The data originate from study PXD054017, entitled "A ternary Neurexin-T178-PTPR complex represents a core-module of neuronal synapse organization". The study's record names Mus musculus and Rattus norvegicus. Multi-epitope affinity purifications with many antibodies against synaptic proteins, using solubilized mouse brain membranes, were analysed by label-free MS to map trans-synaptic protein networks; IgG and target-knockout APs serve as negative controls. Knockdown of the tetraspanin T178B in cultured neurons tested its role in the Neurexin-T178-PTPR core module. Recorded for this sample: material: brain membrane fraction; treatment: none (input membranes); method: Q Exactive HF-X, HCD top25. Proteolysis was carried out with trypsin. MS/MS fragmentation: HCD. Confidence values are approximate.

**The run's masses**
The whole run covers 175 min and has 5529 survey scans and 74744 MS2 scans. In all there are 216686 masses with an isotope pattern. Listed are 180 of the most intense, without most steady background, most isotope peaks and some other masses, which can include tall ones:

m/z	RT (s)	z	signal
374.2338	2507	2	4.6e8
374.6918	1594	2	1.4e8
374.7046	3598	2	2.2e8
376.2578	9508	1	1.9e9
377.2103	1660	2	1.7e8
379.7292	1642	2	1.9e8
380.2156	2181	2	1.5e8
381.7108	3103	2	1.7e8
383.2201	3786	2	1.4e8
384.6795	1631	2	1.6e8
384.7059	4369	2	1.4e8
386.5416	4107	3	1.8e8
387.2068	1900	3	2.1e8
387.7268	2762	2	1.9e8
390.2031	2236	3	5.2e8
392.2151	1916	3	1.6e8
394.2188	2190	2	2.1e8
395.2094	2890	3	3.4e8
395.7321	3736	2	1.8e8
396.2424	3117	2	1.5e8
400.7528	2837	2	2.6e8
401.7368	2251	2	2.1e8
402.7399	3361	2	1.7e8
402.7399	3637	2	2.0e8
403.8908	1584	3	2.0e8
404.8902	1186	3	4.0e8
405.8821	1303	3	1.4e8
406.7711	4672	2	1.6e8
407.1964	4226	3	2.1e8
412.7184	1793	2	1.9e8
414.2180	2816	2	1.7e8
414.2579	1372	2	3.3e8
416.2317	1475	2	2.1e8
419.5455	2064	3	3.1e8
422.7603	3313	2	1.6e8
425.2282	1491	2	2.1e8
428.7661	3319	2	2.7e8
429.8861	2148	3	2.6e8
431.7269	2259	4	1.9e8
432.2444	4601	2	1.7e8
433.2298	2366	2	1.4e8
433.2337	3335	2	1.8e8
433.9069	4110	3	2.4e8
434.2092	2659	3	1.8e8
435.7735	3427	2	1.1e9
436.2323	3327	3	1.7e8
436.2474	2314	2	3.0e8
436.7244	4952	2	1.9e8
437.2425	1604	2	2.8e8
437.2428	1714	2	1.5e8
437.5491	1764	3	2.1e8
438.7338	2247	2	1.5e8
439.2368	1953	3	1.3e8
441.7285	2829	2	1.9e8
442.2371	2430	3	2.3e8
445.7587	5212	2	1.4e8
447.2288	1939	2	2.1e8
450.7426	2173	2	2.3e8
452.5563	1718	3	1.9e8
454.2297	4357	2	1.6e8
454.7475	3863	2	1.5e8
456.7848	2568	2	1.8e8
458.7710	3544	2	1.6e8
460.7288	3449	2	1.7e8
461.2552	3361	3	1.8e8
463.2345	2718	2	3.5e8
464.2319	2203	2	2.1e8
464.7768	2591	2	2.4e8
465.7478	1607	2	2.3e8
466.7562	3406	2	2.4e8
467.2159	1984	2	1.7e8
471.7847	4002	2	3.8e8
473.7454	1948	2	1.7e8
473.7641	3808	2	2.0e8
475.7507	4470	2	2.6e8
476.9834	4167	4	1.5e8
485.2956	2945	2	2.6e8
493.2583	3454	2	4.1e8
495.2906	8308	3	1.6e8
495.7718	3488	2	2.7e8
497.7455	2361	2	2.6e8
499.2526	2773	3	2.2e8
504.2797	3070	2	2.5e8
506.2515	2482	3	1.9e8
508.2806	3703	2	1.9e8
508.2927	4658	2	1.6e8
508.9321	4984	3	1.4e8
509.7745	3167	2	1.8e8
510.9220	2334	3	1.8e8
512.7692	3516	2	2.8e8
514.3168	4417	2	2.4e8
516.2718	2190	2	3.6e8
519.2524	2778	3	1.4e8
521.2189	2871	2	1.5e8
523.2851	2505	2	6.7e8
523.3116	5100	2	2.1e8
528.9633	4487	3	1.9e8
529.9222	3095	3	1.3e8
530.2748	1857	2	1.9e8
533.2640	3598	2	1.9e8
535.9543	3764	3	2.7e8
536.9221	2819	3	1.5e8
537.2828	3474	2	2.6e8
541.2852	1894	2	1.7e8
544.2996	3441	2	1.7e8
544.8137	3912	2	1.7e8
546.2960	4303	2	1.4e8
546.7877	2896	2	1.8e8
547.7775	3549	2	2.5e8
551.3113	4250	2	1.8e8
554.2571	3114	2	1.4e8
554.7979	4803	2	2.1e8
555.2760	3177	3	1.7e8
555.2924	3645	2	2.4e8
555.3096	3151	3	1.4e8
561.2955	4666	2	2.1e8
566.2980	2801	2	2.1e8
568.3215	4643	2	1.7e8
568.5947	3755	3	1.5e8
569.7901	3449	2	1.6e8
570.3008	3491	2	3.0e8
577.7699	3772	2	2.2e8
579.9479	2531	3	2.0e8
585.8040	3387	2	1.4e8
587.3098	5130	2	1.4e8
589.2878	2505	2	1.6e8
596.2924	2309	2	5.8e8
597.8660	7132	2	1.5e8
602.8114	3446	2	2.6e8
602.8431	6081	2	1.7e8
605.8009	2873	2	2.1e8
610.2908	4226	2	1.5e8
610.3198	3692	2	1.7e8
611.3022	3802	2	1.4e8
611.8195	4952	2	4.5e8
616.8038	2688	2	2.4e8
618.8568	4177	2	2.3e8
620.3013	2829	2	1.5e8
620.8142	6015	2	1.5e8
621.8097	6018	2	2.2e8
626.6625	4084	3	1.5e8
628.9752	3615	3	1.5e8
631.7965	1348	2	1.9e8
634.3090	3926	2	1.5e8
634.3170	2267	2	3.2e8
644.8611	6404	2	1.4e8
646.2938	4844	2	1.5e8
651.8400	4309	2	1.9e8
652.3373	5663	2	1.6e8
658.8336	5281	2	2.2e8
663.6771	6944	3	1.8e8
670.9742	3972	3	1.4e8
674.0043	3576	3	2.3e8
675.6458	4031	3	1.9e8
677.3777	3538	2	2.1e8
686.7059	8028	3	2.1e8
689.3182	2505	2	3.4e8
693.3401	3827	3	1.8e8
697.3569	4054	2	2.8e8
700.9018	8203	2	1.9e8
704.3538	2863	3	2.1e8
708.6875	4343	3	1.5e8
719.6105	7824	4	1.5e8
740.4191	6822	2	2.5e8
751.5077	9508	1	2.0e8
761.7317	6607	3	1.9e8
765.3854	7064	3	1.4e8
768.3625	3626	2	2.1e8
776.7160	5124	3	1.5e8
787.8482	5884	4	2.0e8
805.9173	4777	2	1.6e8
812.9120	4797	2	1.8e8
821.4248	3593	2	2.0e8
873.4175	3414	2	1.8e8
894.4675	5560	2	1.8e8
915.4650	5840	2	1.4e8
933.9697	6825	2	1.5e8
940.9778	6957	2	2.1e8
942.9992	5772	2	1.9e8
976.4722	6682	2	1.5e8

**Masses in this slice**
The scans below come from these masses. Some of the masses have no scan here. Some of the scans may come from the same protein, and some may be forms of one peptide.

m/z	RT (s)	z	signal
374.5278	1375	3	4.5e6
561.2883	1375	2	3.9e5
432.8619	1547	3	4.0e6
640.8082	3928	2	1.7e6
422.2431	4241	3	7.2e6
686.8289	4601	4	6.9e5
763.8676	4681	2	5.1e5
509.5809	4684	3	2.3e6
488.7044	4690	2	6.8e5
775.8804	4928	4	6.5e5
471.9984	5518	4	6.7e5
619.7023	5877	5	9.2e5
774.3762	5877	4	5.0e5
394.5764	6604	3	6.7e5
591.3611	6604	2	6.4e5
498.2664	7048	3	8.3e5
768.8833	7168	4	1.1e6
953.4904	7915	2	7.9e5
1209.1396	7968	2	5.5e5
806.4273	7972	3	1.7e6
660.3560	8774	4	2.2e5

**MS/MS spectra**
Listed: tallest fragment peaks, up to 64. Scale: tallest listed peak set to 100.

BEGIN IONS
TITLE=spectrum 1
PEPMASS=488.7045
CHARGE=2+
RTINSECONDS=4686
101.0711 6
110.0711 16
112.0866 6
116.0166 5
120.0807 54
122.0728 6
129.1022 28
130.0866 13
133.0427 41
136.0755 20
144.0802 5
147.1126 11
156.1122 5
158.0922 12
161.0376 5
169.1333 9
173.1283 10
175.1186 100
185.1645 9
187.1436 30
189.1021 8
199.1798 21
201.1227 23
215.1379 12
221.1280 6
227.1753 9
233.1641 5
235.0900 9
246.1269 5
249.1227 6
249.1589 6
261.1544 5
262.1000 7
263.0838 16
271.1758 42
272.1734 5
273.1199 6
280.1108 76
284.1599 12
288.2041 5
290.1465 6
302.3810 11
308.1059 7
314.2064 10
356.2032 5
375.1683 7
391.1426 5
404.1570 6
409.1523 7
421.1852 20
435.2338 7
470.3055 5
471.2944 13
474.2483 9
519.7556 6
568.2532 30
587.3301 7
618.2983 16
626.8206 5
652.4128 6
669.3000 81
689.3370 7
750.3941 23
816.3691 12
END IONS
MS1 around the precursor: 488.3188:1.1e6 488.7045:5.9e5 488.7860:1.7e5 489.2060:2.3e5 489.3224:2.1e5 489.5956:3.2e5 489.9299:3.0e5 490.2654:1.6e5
Proposed peptides:
#1 C[Carbamidomethyl]FTFMDR - high
Ion assignments: imm R-NH3 at 112.0866 | imm F at 120.0807 | a1 at 133.0427 | y1-NH3 at 158.0922 | y1 at 175.1186 | internal FT-CO at 221.1280 | internal FT at 249.1227 | y2-NH3 at 273.1199 | a2 at 280.1108 | y2 at 290.1465 | b2 at 308.1059 | b3-H2O at 391.1426 | y3-NH3 at 404.1570 | b3 at 409.1523 | y3 at 421.1852 | y4 at 568.2532 | y5 at 669.3000 | y6 at 816.3691

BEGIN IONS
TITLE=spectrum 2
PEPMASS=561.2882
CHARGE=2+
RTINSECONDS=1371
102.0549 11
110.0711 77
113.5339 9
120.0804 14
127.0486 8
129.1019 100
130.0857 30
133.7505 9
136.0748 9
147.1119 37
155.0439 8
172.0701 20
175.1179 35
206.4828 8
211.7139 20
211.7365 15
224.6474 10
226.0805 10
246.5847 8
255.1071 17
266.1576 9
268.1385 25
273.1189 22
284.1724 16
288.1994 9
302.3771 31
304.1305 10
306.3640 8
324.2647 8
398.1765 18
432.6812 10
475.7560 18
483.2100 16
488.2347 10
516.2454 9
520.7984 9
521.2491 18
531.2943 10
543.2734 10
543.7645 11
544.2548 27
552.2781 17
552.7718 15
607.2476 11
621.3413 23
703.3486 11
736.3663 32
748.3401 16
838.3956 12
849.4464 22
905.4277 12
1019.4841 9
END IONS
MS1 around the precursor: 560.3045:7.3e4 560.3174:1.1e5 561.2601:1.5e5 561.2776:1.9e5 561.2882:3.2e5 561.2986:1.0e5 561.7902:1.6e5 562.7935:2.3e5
Proposed peptides:
#1 GNTLDHSLHK - high
Ion assignments: imm H at 110.0711 | y1-H2O at 129.1019 | y1-NH3 at 130.0857 | y1 at 147.1119 | b2-NH3 at 155.0439 | b2 at 172.0701 | b3-H2O at 255.1071 | y2-H2O at 266.1576 | b3 at 273.1189 | y2 at 284.1724 | y8++ at 475.7560 | b5-H2O at 483.2100 | b9++ at 488.2347 | parent-H2O++ at 552.2781 | parent-NH3++ at 552.7718 | y5 at 621.3413 | y6 at 736.3663 | b8 at 838.3956 | y7 at 849.4464

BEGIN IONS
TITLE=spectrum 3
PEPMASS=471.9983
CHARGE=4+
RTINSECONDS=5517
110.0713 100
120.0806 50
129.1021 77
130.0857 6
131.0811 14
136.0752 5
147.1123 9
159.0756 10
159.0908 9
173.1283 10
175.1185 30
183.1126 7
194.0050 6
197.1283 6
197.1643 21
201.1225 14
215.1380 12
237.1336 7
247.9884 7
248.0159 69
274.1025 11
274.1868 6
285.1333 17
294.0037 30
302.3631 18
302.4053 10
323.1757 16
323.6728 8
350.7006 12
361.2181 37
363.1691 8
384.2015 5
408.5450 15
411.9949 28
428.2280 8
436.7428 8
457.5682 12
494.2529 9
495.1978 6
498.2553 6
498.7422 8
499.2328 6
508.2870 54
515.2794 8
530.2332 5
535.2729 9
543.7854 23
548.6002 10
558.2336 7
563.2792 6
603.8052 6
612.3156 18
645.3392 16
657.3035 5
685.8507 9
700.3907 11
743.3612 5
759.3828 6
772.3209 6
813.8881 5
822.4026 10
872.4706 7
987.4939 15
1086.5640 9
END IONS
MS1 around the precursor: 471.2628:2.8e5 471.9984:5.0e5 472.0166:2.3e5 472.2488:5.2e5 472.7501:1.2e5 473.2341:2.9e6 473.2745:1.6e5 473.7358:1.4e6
Proposed peptides:
#1 KISADFHVDLNHFSVR - high
Ion assignments: imm H at 110.0713 | imm F at 120.0806 | internal SA-CO at 131.0811 | internal SA at 159.0756 | internal IS-CO at 173.1283 | y1 at 175.1185 | internal IS-H2O at 183.1126 | internal IS at 201.1225 | internal HV at 237.1336 | internal SAD at 274.1025 | y2 at 274.1868 | internal FH at 285.1333 | y5++ at 323.1757 | y5++ iso1 at 323.6728 | y3 at 361.2181 | internal FHV at 384.2015 | y10+++ at 408.5450 | y7-NH3++ at 428.2280 | y7++ at 436.7428 | y11+++ at 457.5682 | y8++ at 494.2529 | b5-NH3 at 498.2553 | b9-NH3++ at 498.7422 | internal DFHV at 499.2328 | y4 at 508.2870 | b5 at 515.2794 | y9-NH3++ at 535.2729 | y9++ at 543.7854 | y14+++ at 548.6002 | y10-NH3++ at 603.8052 | y10++ at 612.3156 | y5 at 645.3392 | y11++ at 685.8507 | y12++ at 743.3612 | y6 at 759.3828 | y14-NH3++ at 813.8881 | y14++ at 822.4026 | y7 at 872.4706 | y8 at 987.4939 | y9 at 1086.5640

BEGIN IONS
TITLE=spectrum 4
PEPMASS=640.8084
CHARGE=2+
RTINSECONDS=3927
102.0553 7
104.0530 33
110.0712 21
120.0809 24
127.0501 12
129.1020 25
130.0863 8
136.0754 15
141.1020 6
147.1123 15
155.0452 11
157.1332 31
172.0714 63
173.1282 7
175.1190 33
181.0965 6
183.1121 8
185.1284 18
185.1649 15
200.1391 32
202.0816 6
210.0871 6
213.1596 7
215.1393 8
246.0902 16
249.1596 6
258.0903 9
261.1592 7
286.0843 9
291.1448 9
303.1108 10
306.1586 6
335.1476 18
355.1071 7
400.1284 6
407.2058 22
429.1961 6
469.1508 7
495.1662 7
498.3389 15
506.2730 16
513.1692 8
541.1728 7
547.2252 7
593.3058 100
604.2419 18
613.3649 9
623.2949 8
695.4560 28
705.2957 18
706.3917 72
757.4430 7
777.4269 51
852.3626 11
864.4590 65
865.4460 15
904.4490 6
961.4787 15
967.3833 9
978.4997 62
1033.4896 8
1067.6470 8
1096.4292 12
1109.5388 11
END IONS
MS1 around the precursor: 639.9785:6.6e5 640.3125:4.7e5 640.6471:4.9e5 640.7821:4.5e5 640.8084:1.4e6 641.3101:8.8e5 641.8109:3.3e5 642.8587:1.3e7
Proposed peptides:
#1 GNMNSAISVTMR - high
Ion assignments: imm M at 104.0530 | b2-NH3 at 155.0452 | b2 at 172.0714 | y1 at 175.1190 | internal NS at 202.0816 | internal NM at 246.0902 | b3-NH3 at 286.0843 | b3 at 303.1108 | y2 at 306.1586 | b4-NH3 at 400.1284 | y3 at 407.2058 | y4 at 506.2730 | y5 at 593.3058 | y6 at 706.3917 | y7 at 777.4269 | y8 at 864.4590 | y9-NH3 at 961.4787 | y9 at 978.4997 | y10 at 1109.5388
Likely also present: ALEDFTGPDC[Carbamidomethyl]R (2+), giving b2 at 185.1284 | y2 at 335.1476 | b4 at 429.1961 | y4 at 547.2252 | y5 at 604.2419 | y6 at 705.2957 | y7 at 852.3626 | y8 at 967.3833 | y9 at 1096.4292

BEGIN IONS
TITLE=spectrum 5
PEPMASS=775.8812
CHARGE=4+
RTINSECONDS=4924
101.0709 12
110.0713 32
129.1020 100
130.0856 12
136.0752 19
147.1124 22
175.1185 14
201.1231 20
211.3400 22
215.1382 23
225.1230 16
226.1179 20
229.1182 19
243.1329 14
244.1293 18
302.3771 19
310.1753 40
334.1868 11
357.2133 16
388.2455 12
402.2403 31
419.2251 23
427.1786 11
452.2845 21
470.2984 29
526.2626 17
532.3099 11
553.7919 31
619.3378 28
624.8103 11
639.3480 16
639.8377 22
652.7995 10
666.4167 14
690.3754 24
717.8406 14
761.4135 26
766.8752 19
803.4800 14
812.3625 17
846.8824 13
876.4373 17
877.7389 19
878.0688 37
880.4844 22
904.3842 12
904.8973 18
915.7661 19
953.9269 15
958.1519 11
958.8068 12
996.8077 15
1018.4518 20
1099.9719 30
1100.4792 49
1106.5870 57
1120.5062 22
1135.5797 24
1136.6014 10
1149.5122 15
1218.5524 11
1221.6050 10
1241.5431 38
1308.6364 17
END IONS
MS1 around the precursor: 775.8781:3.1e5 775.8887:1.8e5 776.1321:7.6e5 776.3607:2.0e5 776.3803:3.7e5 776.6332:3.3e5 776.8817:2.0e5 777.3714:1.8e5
Proposed peptides:
#1 LDKLPVHVYEVDEEADKDEDAASLGSQK - high
Ion assignments: imm Q at 101.0709 | imm H at 110.0713 | y1-H2O at 129.1020 | y1-NH3 at 130.0856 | imm Y at 136.0752 | y1 at 147.1124 | a2 at 201.1231 | b2 at 229.1182 | internal DK at 244.1293 | y6++ at 310.1753 | internal PVH at 334.1868 | b3 at 357.2133 | b7++ at 402.2403 | y4 at 419.2251 | b4-H2O at 452.2845 | b4 at 470.2984 | y5 at 532.3099 | y6 at 619.3378 | y12++ at 624.8103 | b6 at 666.4167 | y7 at 690.3754 | y14++ at 717.8406 | y8 at 761.4135 | b7 at 803.4800 | y22+++ at 812.3625 | y16++ at 846.8824 | y9 at 876.4373 | y24+++ at 877.7389 | y24+++ iso1 at 878.0688 | y17++ at 904.3842 | y17++ iso1 at 904.8973 | y18++ at 953.9269 | y19++ at 1018.4518 | y20++ at 1099.9719 | y20++ iso1 at 1100.4792 | y11 at 1120.5062 | y21++ at 1149.5122

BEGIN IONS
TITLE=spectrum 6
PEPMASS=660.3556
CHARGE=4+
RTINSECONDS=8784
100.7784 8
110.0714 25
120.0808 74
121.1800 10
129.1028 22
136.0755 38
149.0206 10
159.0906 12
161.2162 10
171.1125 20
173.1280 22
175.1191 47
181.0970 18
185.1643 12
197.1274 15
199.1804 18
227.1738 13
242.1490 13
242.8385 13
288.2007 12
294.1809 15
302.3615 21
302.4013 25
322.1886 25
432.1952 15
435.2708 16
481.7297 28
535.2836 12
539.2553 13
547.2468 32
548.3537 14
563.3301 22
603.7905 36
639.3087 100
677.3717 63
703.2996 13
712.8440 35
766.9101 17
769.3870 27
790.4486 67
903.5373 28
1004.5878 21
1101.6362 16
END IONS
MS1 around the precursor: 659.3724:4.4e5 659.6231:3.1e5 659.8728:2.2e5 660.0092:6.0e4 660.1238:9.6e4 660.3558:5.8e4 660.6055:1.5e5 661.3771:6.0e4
Proposed peptides:
#1 SLHAMEGHVMIAFLPTILNQLFR - high
Ion assignments: imm H at 110.0714 | imm F at 120.0808 | a2 at 173.1280 | y1 at 175.1191 | internal IL-CO at 199.1804 | internal IL at 227.1738 | internal QL at 242.1490 | y2 at 322.1886 | b8++ at 432.1952 | y3 at 435.2708 | b9++ at 481.7297 | b10++ at 547.2468 | y4 at 563.3301 | b11++ at 603.7905 | b12++ at 639.3087 | y5 at 677.3717 | b13++ at 712.8440 | b14++ at 769.3870 | y6 at 790.4486 | y7 at 903.5373 | y8 at 1004.5878 | y9 at 1101.6362

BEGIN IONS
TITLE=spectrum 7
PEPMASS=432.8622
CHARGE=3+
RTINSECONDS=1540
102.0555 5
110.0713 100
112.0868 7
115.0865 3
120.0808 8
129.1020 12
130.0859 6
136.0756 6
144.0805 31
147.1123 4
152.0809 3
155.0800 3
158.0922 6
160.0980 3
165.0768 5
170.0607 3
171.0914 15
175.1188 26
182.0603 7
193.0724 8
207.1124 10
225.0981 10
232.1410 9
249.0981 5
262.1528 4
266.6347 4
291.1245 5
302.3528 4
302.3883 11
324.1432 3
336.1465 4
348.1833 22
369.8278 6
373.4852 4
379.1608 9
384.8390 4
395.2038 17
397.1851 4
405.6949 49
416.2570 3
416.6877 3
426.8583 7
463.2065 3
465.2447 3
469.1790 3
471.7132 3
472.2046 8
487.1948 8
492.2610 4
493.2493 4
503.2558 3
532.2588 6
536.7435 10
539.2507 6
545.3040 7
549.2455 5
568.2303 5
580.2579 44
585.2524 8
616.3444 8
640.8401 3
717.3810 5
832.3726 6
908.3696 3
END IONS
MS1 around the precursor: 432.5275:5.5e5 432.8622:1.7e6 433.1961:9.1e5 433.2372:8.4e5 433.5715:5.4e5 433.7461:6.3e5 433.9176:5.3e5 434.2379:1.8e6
Proposed peptides:
#1 HSFDDRYNSR - high
Ion assignments: imm H at 110.0713 | imm R-NH3 at 112.0868 | imm F at 120.0808 | imm Y at 136.0756 | y1-NH3 at 158.0922 | y1 at 175.1188 | b2 at 225.0981 | y2 at 262.1528 | y5++ at 348.1833 | y6-NH3++ at 397.1851 | y6++ at 405.6949 | parent-H2O+++ at 426.8583 | y7++ at 463.2065 | b4-H2O at 469.1790 | b4 at 487.1948 | y8++ at 536.7435 | y4 at 539.2507 | internal DRYN at 549.2455 | y9++ at 580.2579 | y7-NH3 at 908.3696

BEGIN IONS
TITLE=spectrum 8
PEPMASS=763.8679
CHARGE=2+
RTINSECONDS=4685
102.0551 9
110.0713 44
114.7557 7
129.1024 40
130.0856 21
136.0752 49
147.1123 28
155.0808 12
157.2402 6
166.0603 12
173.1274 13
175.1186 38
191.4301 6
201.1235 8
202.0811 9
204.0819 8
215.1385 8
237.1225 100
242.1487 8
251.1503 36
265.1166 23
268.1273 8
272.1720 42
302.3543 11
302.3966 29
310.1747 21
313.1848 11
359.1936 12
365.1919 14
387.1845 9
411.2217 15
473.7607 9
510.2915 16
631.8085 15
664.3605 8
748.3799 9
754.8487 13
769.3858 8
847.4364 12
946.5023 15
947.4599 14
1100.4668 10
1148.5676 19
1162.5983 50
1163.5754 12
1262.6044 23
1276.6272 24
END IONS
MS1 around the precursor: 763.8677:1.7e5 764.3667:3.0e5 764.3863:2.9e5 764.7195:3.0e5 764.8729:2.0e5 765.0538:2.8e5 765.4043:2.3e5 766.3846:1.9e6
Proposed peptides:
#1 TYNSDWHLVTYK - high
Ion assignments: imm H at 110.0713 | y1-H2O at 129.1024 | y1-NH3 at 130.0856 | imm Y at 136.0752 | y1 at 147.1123 | internal VT-CO at 173.1274 | internal VT at 201.1235 | internal NS at 202.0811 | a2 at 237.1225 | internal HL at 251.1503 | b2 at 265.1166 | y2 at 310.1747 | y3 at 411.2217 | y7++ at 473.7607 | y4 at 510.2915 | y10++ at 631.8085 | y7 at 946.5023 | y9 at 1148.5676 | y10 at 1262.6044

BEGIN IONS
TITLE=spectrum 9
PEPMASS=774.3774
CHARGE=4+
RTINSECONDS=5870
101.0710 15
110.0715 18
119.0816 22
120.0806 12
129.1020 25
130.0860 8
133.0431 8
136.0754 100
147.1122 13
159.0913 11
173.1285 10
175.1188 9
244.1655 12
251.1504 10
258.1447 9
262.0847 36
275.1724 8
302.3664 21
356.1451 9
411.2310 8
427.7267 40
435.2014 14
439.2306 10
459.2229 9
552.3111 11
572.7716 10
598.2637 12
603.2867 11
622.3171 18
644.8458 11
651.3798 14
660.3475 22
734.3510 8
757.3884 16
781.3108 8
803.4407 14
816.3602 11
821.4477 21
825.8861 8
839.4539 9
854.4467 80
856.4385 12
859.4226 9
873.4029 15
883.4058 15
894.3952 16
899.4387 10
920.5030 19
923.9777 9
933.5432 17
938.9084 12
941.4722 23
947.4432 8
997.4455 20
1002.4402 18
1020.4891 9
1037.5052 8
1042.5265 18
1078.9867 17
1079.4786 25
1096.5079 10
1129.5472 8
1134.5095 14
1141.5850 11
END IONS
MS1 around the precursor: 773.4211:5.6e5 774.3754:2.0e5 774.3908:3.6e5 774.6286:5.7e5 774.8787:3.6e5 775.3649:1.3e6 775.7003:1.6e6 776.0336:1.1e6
Proposed peptides:
#1 ISTHLVSTVYTQDQHLHNFFQYC[Carbamidomethyl]QK - high
Ion assignments: imm Q at 101.0710 | imm H at 110.0715 | imm F at 120.0806 | y1-H2O at 129.1020 | y1-NH3 at 130.0860 | imm C(cam) at 133.0431 | imm Y at 136.0754 | y1 at 147.1122 | a2 at 173.1285 | y2-NH3 at 258.1447 | y2 at 275.1724 | b8-H2O++ at 411.2310 | y3 at 435.2014 | b4 at 439.2306 | b5 at 552.3111 | y4 at 598.2637 | b6 at 651.3798 | b8-H2O at 821.4477 | b8 at 839.4539 | y6 at 873.4029 | b9-H2O at 920.5030 | y15++ at 997.4455 | y16++ at 1078.9867 | y16++ iso1 at 1079.4786 | y8 at 1134.5095

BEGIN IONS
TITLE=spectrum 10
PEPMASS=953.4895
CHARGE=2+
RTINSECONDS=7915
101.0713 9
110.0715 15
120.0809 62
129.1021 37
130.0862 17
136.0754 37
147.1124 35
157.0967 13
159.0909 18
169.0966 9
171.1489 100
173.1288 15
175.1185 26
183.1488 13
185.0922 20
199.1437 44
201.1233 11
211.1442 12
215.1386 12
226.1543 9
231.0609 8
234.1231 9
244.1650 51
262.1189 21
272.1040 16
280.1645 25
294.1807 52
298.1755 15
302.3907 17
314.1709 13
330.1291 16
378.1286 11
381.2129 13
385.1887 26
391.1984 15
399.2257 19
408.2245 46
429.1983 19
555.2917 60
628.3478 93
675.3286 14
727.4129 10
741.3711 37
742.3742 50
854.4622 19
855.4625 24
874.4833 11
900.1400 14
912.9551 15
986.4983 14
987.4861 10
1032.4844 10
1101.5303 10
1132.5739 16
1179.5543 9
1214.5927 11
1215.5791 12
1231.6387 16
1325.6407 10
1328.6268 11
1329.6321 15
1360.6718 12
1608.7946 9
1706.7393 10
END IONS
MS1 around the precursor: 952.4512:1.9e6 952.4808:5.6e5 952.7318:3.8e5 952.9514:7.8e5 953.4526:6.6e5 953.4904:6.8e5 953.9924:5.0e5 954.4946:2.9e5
Proposed peptides:
#1 SPITFEVEEFVPC[Propionamide]IPK - medium
Ion assignments: imm F at 120.0809 | y1-H2O at 129.1021 | y1-NH3 at 130.0862 | y1 at 147.1124 | a2 at 157.0967 | b2 at 185.0922 | y2-H2O at 226.1543 | y2 at 244.1650 | b3-H2O at 280.1645 | b3 at 298.1755 | b4-H2O at 381.2129 | internal PC[Propionamide]I at 385.1887 | b4 at 399.2257 | y5 at 628.3478 | b6 at 675.3286 | y6 at 727.4129 | y7 at 874.4833 | y8-NH3 at 986.4983 | y8-NH3 iso1 at 987.4861 | b9 at 1032.4844 | y9 at 1132.5739 | b10 at 1179.5543 | y10 at 1231.6387 | y11 at 1360.6718 | y13 at 1608.7946

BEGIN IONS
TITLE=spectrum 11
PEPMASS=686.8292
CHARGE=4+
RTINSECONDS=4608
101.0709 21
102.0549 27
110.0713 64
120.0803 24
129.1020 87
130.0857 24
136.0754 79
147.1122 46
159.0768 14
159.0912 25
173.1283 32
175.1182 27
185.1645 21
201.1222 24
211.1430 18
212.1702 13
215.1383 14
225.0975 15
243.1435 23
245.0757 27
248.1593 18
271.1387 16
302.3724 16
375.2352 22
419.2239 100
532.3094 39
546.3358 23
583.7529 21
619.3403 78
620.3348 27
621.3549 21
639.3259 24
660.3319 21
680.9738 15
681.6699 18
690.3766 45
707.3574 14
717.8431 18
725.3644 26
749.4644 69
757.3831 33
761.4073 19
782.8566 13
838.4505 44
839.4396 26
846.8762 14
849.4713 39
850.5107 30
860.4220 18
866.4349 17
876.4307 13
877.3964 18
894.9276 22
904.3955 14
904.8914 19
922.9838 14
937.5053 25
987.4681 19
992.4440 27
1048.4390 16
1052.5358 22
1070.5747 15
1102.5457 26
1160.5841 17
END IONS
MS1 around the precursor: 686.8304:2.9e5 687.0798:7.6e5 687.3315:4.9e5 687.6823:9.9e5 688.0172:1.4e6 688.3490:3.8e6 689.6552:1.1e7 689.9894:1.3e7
Relative to scan 5, the neutral mass is about 356.21 Da lighter. Recurring here: scan 5's y5, y6, y7, y8, y9, y14++, y16++ and y17++.
Proposed peptides:
#1 LPVHVYEVDEEADKDEDAASLGSQK - high
Ion assignments: imm Q at 101.0709 | imm E at 102.0549 | imm H at 110.0713 | y1-H2O at 129.1020 | y1-NH3 at 130.0857 | imm Y at 136.0754 | y1 at 147.1122 | internal AS at 159.0768 | internal SL-CO at 173.1283 | internal SL at 201.1222 | b2 at 211.1430 | b4-H2O++ at 215.1383 | internal DE at 245.0757 | y4 at 419.2239 | y5 at 532.3094 | b5 at 546.3358 | y6 at 619.3403 | y6 iso1 at 620.3348 | y7 at 690.3766 | y14++ at 717.8431 | internal PVHVYE at 725.3644 | y8 at 761.4073 | b7 at 838.4505 | b7 iso1 at 839.4396 | y16++ at 846.8762 | y9 at 876.4307 | y17++ at 904.3955 | y17++ iso1 at 904.8914 | b8 at 937.5053 | y10-H2O at 987.4681 | b17++ at 992.4440 | b9 at 1052.5358

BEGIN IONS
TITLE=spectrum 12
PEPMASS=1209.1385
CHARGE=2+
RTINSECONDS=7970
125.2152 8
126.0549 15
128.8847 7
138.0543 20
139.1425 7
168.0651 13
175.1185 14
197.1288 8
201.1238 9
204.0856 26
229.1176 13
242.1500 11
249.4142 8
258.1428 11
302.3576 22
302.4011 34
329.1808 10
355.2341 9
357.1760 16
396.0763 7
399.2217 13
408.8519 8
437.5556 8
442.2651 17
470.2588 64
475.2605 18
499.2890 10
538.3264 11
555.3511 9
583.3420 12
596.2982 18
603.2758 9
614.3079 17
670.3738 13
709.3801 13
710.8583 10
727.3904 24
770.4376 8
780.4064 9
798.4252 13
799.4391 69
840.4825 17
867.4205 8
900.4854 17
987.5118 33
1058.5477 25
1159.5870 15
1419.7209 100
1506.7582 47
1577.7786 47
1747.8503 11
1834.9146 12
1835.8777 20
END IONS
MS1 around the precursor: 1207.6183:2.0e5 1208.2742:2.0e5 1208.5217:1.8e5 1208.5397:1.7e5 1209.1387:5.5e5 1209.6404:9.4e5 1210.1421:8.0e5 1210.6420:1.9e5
Proposed peptides:
#1 DLLGAISGIASPYTASTPNINSVR - high
Ion assignments: y1 at 175.1185 | a2 at 201.1238 | b2 at 229.1176 | internal LGA at 242.1500 | internal ISG at 258.1428 | internal GAIS at 329.1808 | internal LLGA at 355.2341 | internal ASTP at 357.1760 | b4 at 399.2217 | a5 at 442.2651 | b5 at 470.2588 | y4 at 475.2605 | a6 at 555.3511 | b6 at 583.3420 | b7 at 670.3738 | b8-H2O at 709.3801 | b8 at 727.3904 | y15-H2O++ at 780.4064 | y7 at 799.4391 | b9 at 840.4825 | y8 at 900.4854 | y9 at 987.5118 | y10 at 1058.5477 | y11 at 1159.5870 | y13 at 1419.7209 | y14 at 1506.7582 | y15 at 1577.7786 | y18 at 1834.9146

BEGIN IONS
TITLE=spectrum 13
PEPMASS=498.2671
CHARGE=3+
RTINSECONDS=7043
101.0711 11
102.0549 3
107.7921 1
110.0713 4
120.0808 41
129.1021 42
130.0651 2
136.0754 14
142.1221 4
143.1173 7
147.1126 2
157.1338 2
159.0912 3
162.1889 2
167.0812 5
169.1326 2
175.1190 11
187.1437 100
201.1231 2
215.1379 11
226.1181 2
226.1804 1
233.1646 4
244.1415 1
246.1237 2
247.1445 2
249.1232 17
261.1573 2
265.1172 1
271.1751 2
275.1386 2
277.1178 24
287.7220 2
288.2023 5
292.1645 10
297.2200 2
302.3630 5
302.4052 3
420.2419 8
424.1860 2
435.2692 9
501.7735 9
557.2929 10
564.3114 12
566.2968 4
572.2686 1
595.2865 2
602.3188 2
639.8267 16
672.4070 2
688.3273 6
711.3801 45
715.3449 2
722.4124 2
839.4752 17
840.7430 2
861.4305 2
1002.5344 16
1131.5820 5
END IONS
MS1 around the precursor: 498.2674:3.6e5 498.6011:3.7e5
Proposed peptides:
#1 TLFEYKFEFLR - high
Ion assignments: imm E at 102.0549 | imm F at 120.0808 | imm Y at 136.0754 | y1 at 175.1190 | a2 at 187.1437 | b2 at 215.1379 | internal LF-CO at 233.1646 | internal FE-CO at 249.1232 | internal LF at 261.1573 | y2-NH3 at 271.1751 | internal FE at 277.1178 | y2 at 288.2023 | internal YK at 292.1645 | y6++ at 420.2419 | internal FEF at 424.1860 | y3 at 435.2692 | y7++ at 501.7735 | y8-H2O++ at 557.2929 | y4 at 564.3114 | y8++ at 566.2968 | y9++ at 639.8267 | y5 at 711.3801 | y6 at 839.4752 | y7 at 1002.5344 | y8 at 1131.5820

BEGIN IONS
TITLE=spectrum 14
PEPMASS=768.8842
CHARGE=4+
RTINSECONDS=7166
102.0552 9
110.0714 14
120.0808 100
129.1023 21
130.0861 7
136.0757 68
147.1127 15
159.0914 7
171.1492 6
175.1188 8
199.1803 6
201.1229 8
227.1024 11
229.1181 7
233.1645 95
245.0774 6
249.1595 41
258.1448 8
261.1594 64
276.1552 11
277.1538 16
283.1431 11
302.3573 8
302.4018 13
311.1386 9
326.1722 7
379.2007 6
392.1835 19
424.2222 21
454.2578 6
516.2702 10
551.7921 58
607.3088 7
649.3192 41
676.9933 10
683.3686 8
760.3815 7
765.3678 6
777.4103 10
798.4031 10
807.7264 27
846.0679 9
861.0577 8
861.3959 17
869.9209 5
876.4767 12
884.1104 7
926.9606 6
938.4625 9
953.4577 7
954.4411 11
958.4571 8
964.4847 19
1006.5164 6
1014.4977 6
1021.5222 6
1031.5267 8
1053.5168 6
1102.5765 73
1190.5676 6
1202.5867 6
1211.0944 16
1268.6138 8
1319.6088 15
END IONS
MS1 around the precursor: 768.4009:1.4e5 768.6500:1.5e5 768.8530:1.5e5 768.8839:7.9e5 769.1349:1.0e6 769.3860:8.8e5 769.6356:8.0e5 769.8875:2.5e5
Proposed peptides:
#1 LFYLDPDTQKLDFSSAEPEVKPFEEK - fairly high
Ion assignments: imm E at 102.0552 | imm F at 120.0808 | y1-H2O at 129.1023 | y1-NH3 at 130.0861 | imm Y at 136.0757 | y1 at 147.1127 | internal LD-CO at 201.1229 | internal EP at 227.1024 | internal LD at 229.1181 | a2 at 233.1645 | internal YL-CO at 249.1595 | y2-H2O at 258.1448 | b2 at 261.1594 | y2 at 276.1552 | internal YL at 277.1538 | internal FY-CO at 283.1431 | internal FY at 311.1386 | internal LDP at 326.1722 | internal YLD at 392.1835 | b3 at 424.2222 | y9++ at 551.7921 | y10-H2O++ at 607.3088 | y5 at 649.3192 | internal PDTQKL at 683.3686 | y6-NH3 at 760.3815 | y6 at 777.4103 | y21+++ at 807.7264 | y22+++ at 846.0679 | y15-NH3++ at 861.3959 | y7 at 876.4767 | y9 at 1102.5765 | y21-NH3++ at 1202.5867 | y21++ at 1211.0944 | y22++ at 1268.6138

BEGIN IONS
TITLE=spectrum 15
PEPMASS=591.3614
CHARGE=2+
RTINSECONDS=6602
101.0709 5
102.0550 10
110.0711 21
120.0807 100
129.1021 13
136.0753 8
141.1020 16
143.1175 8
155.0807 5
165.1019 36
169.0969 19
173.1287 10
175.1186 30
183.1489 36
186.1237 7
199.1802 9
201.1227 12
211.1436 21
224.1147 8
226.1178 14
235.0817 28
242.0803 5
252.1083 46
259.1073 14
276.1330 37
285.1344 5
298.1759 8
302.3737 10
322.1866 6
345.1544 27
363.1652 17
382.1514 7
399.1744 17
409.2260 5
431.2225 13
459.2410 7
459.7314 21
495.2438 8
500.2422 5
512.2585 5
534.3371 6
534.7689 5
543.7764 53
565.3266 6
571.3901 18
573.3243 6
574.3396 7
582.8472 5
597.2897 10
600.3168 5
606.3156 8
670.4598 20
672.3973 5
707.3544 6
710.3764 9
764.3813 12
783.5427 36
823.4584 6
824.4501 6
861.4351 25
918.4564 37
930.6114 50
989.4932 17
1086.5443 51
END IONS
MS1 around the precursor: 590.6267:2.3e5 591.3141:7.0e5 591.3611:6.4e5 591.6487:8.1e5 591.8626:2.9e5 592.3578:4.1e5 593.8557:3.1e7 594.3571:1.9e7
Proposed peptides:
#1 NHFLVGLLLR - high
Ion assignments: imm H at 110.0711 | imm F at 120.0807 | y1 at 175.1186 | a2 at 224.1147 | b2-NH3 at 235.0817 | b2 at 252.1083 | b3-NH3 at 382.1514 | b3 at 399.1744 | b4 at 512.2585 | y9++ at 534.3371 | y5 at 571.3901 | parent-NH3++ at 582.8472 | y6 at 670.4598 | y7 at 783.5427 | y8 at 930.6114
Likely also present: FQSLPLPAGPGTFHFR (3+), giving b2 at 276.1330 | y2 at 322.1866 | b3 at 363.1652 | y3 at 459.2410 | y4 at 606.3156 | y5 at 707.3544 | y6 at 764.3813 | y7 at 861.4351 | y8 at 918.4564 | y9 at 989.4932 | y10 at 1086.5443

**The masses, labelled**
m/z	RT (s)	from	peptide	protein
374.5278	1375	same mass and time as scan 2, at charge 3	GNTLDHSLHK	Dock9
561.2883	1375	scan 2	GNTLDHSLHK	Dock9
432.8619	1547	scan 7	HSFDDRYNSR	Dock9
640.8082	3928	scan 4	GNMNSAISVTMR	Dock9
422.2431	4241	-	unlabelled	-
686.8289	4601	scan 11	LPVHVYEVDEEADKDEDAASLGSQK	Dock9
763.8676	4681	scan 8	TYNSDWHLVTYK	Dock9
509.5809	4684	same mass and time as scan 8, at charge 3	TYNSDWHLVTYK	Dock9
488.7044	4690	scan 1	C[Carbamidomethyl]FTFMDR	Dock9 (or a close relative)
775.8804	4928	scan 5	LDKLPVHVYEVDEEADKDEDAASLGSQK	Dock9
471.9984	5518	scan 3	KISADFHVDLNHFSVR	Dock9
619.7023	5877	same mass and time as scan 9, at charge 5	ISTHLVSTVYTQDQHLHNFFQYC[Carbamidomethyl]QK	Dock9
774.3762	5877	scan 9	ISTHLVSTVYTQDQHLHNFFQYC[Carbamidomethyl]QK	Dock9
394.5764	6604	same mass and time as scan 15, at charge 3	NHFLVGLLLR	Dock9
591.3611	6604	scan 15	NHFLVGLLLR	Dock9
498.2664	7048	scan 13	TLFEYKFEFLR	Dock9
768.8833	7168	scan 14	LFYLDPDTQKLDFSSAEPEVKPFEEK	Dock9
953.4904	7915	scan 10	SPITFEVEEFVPC[Propionamide]IPK (uncertain)	Dock9, if the peptide is right
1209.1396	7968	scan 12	DLLGAISGIASPYTASTPNINSVR	Dock9
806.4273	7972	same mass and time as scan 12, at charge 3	DLLGAISGIASPYTASTPNINSVR	Dock9
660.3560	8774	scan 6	SLHAMEGHVMIAFLPTILNQLFR	Dock9

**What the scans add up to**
- Scans 1, 2, 3, 4, 5, 6, 7, 8, 9, 11, 12, 13, 14 and 15: 14 peptides of Dedicator of cytokinesis protein 9 (Dock9, Q8BIK4). These scans cover residues 127-138, 156-183, 195-206, 349-374, 422-437, 822-846, 864-886, 1042-1048, 1069-1079, 1120-1129, 1156-1165 and 1224-1257 of its 2055 residues. 1 of the peptides could also come from a close relative. Scan 10 may belong here too.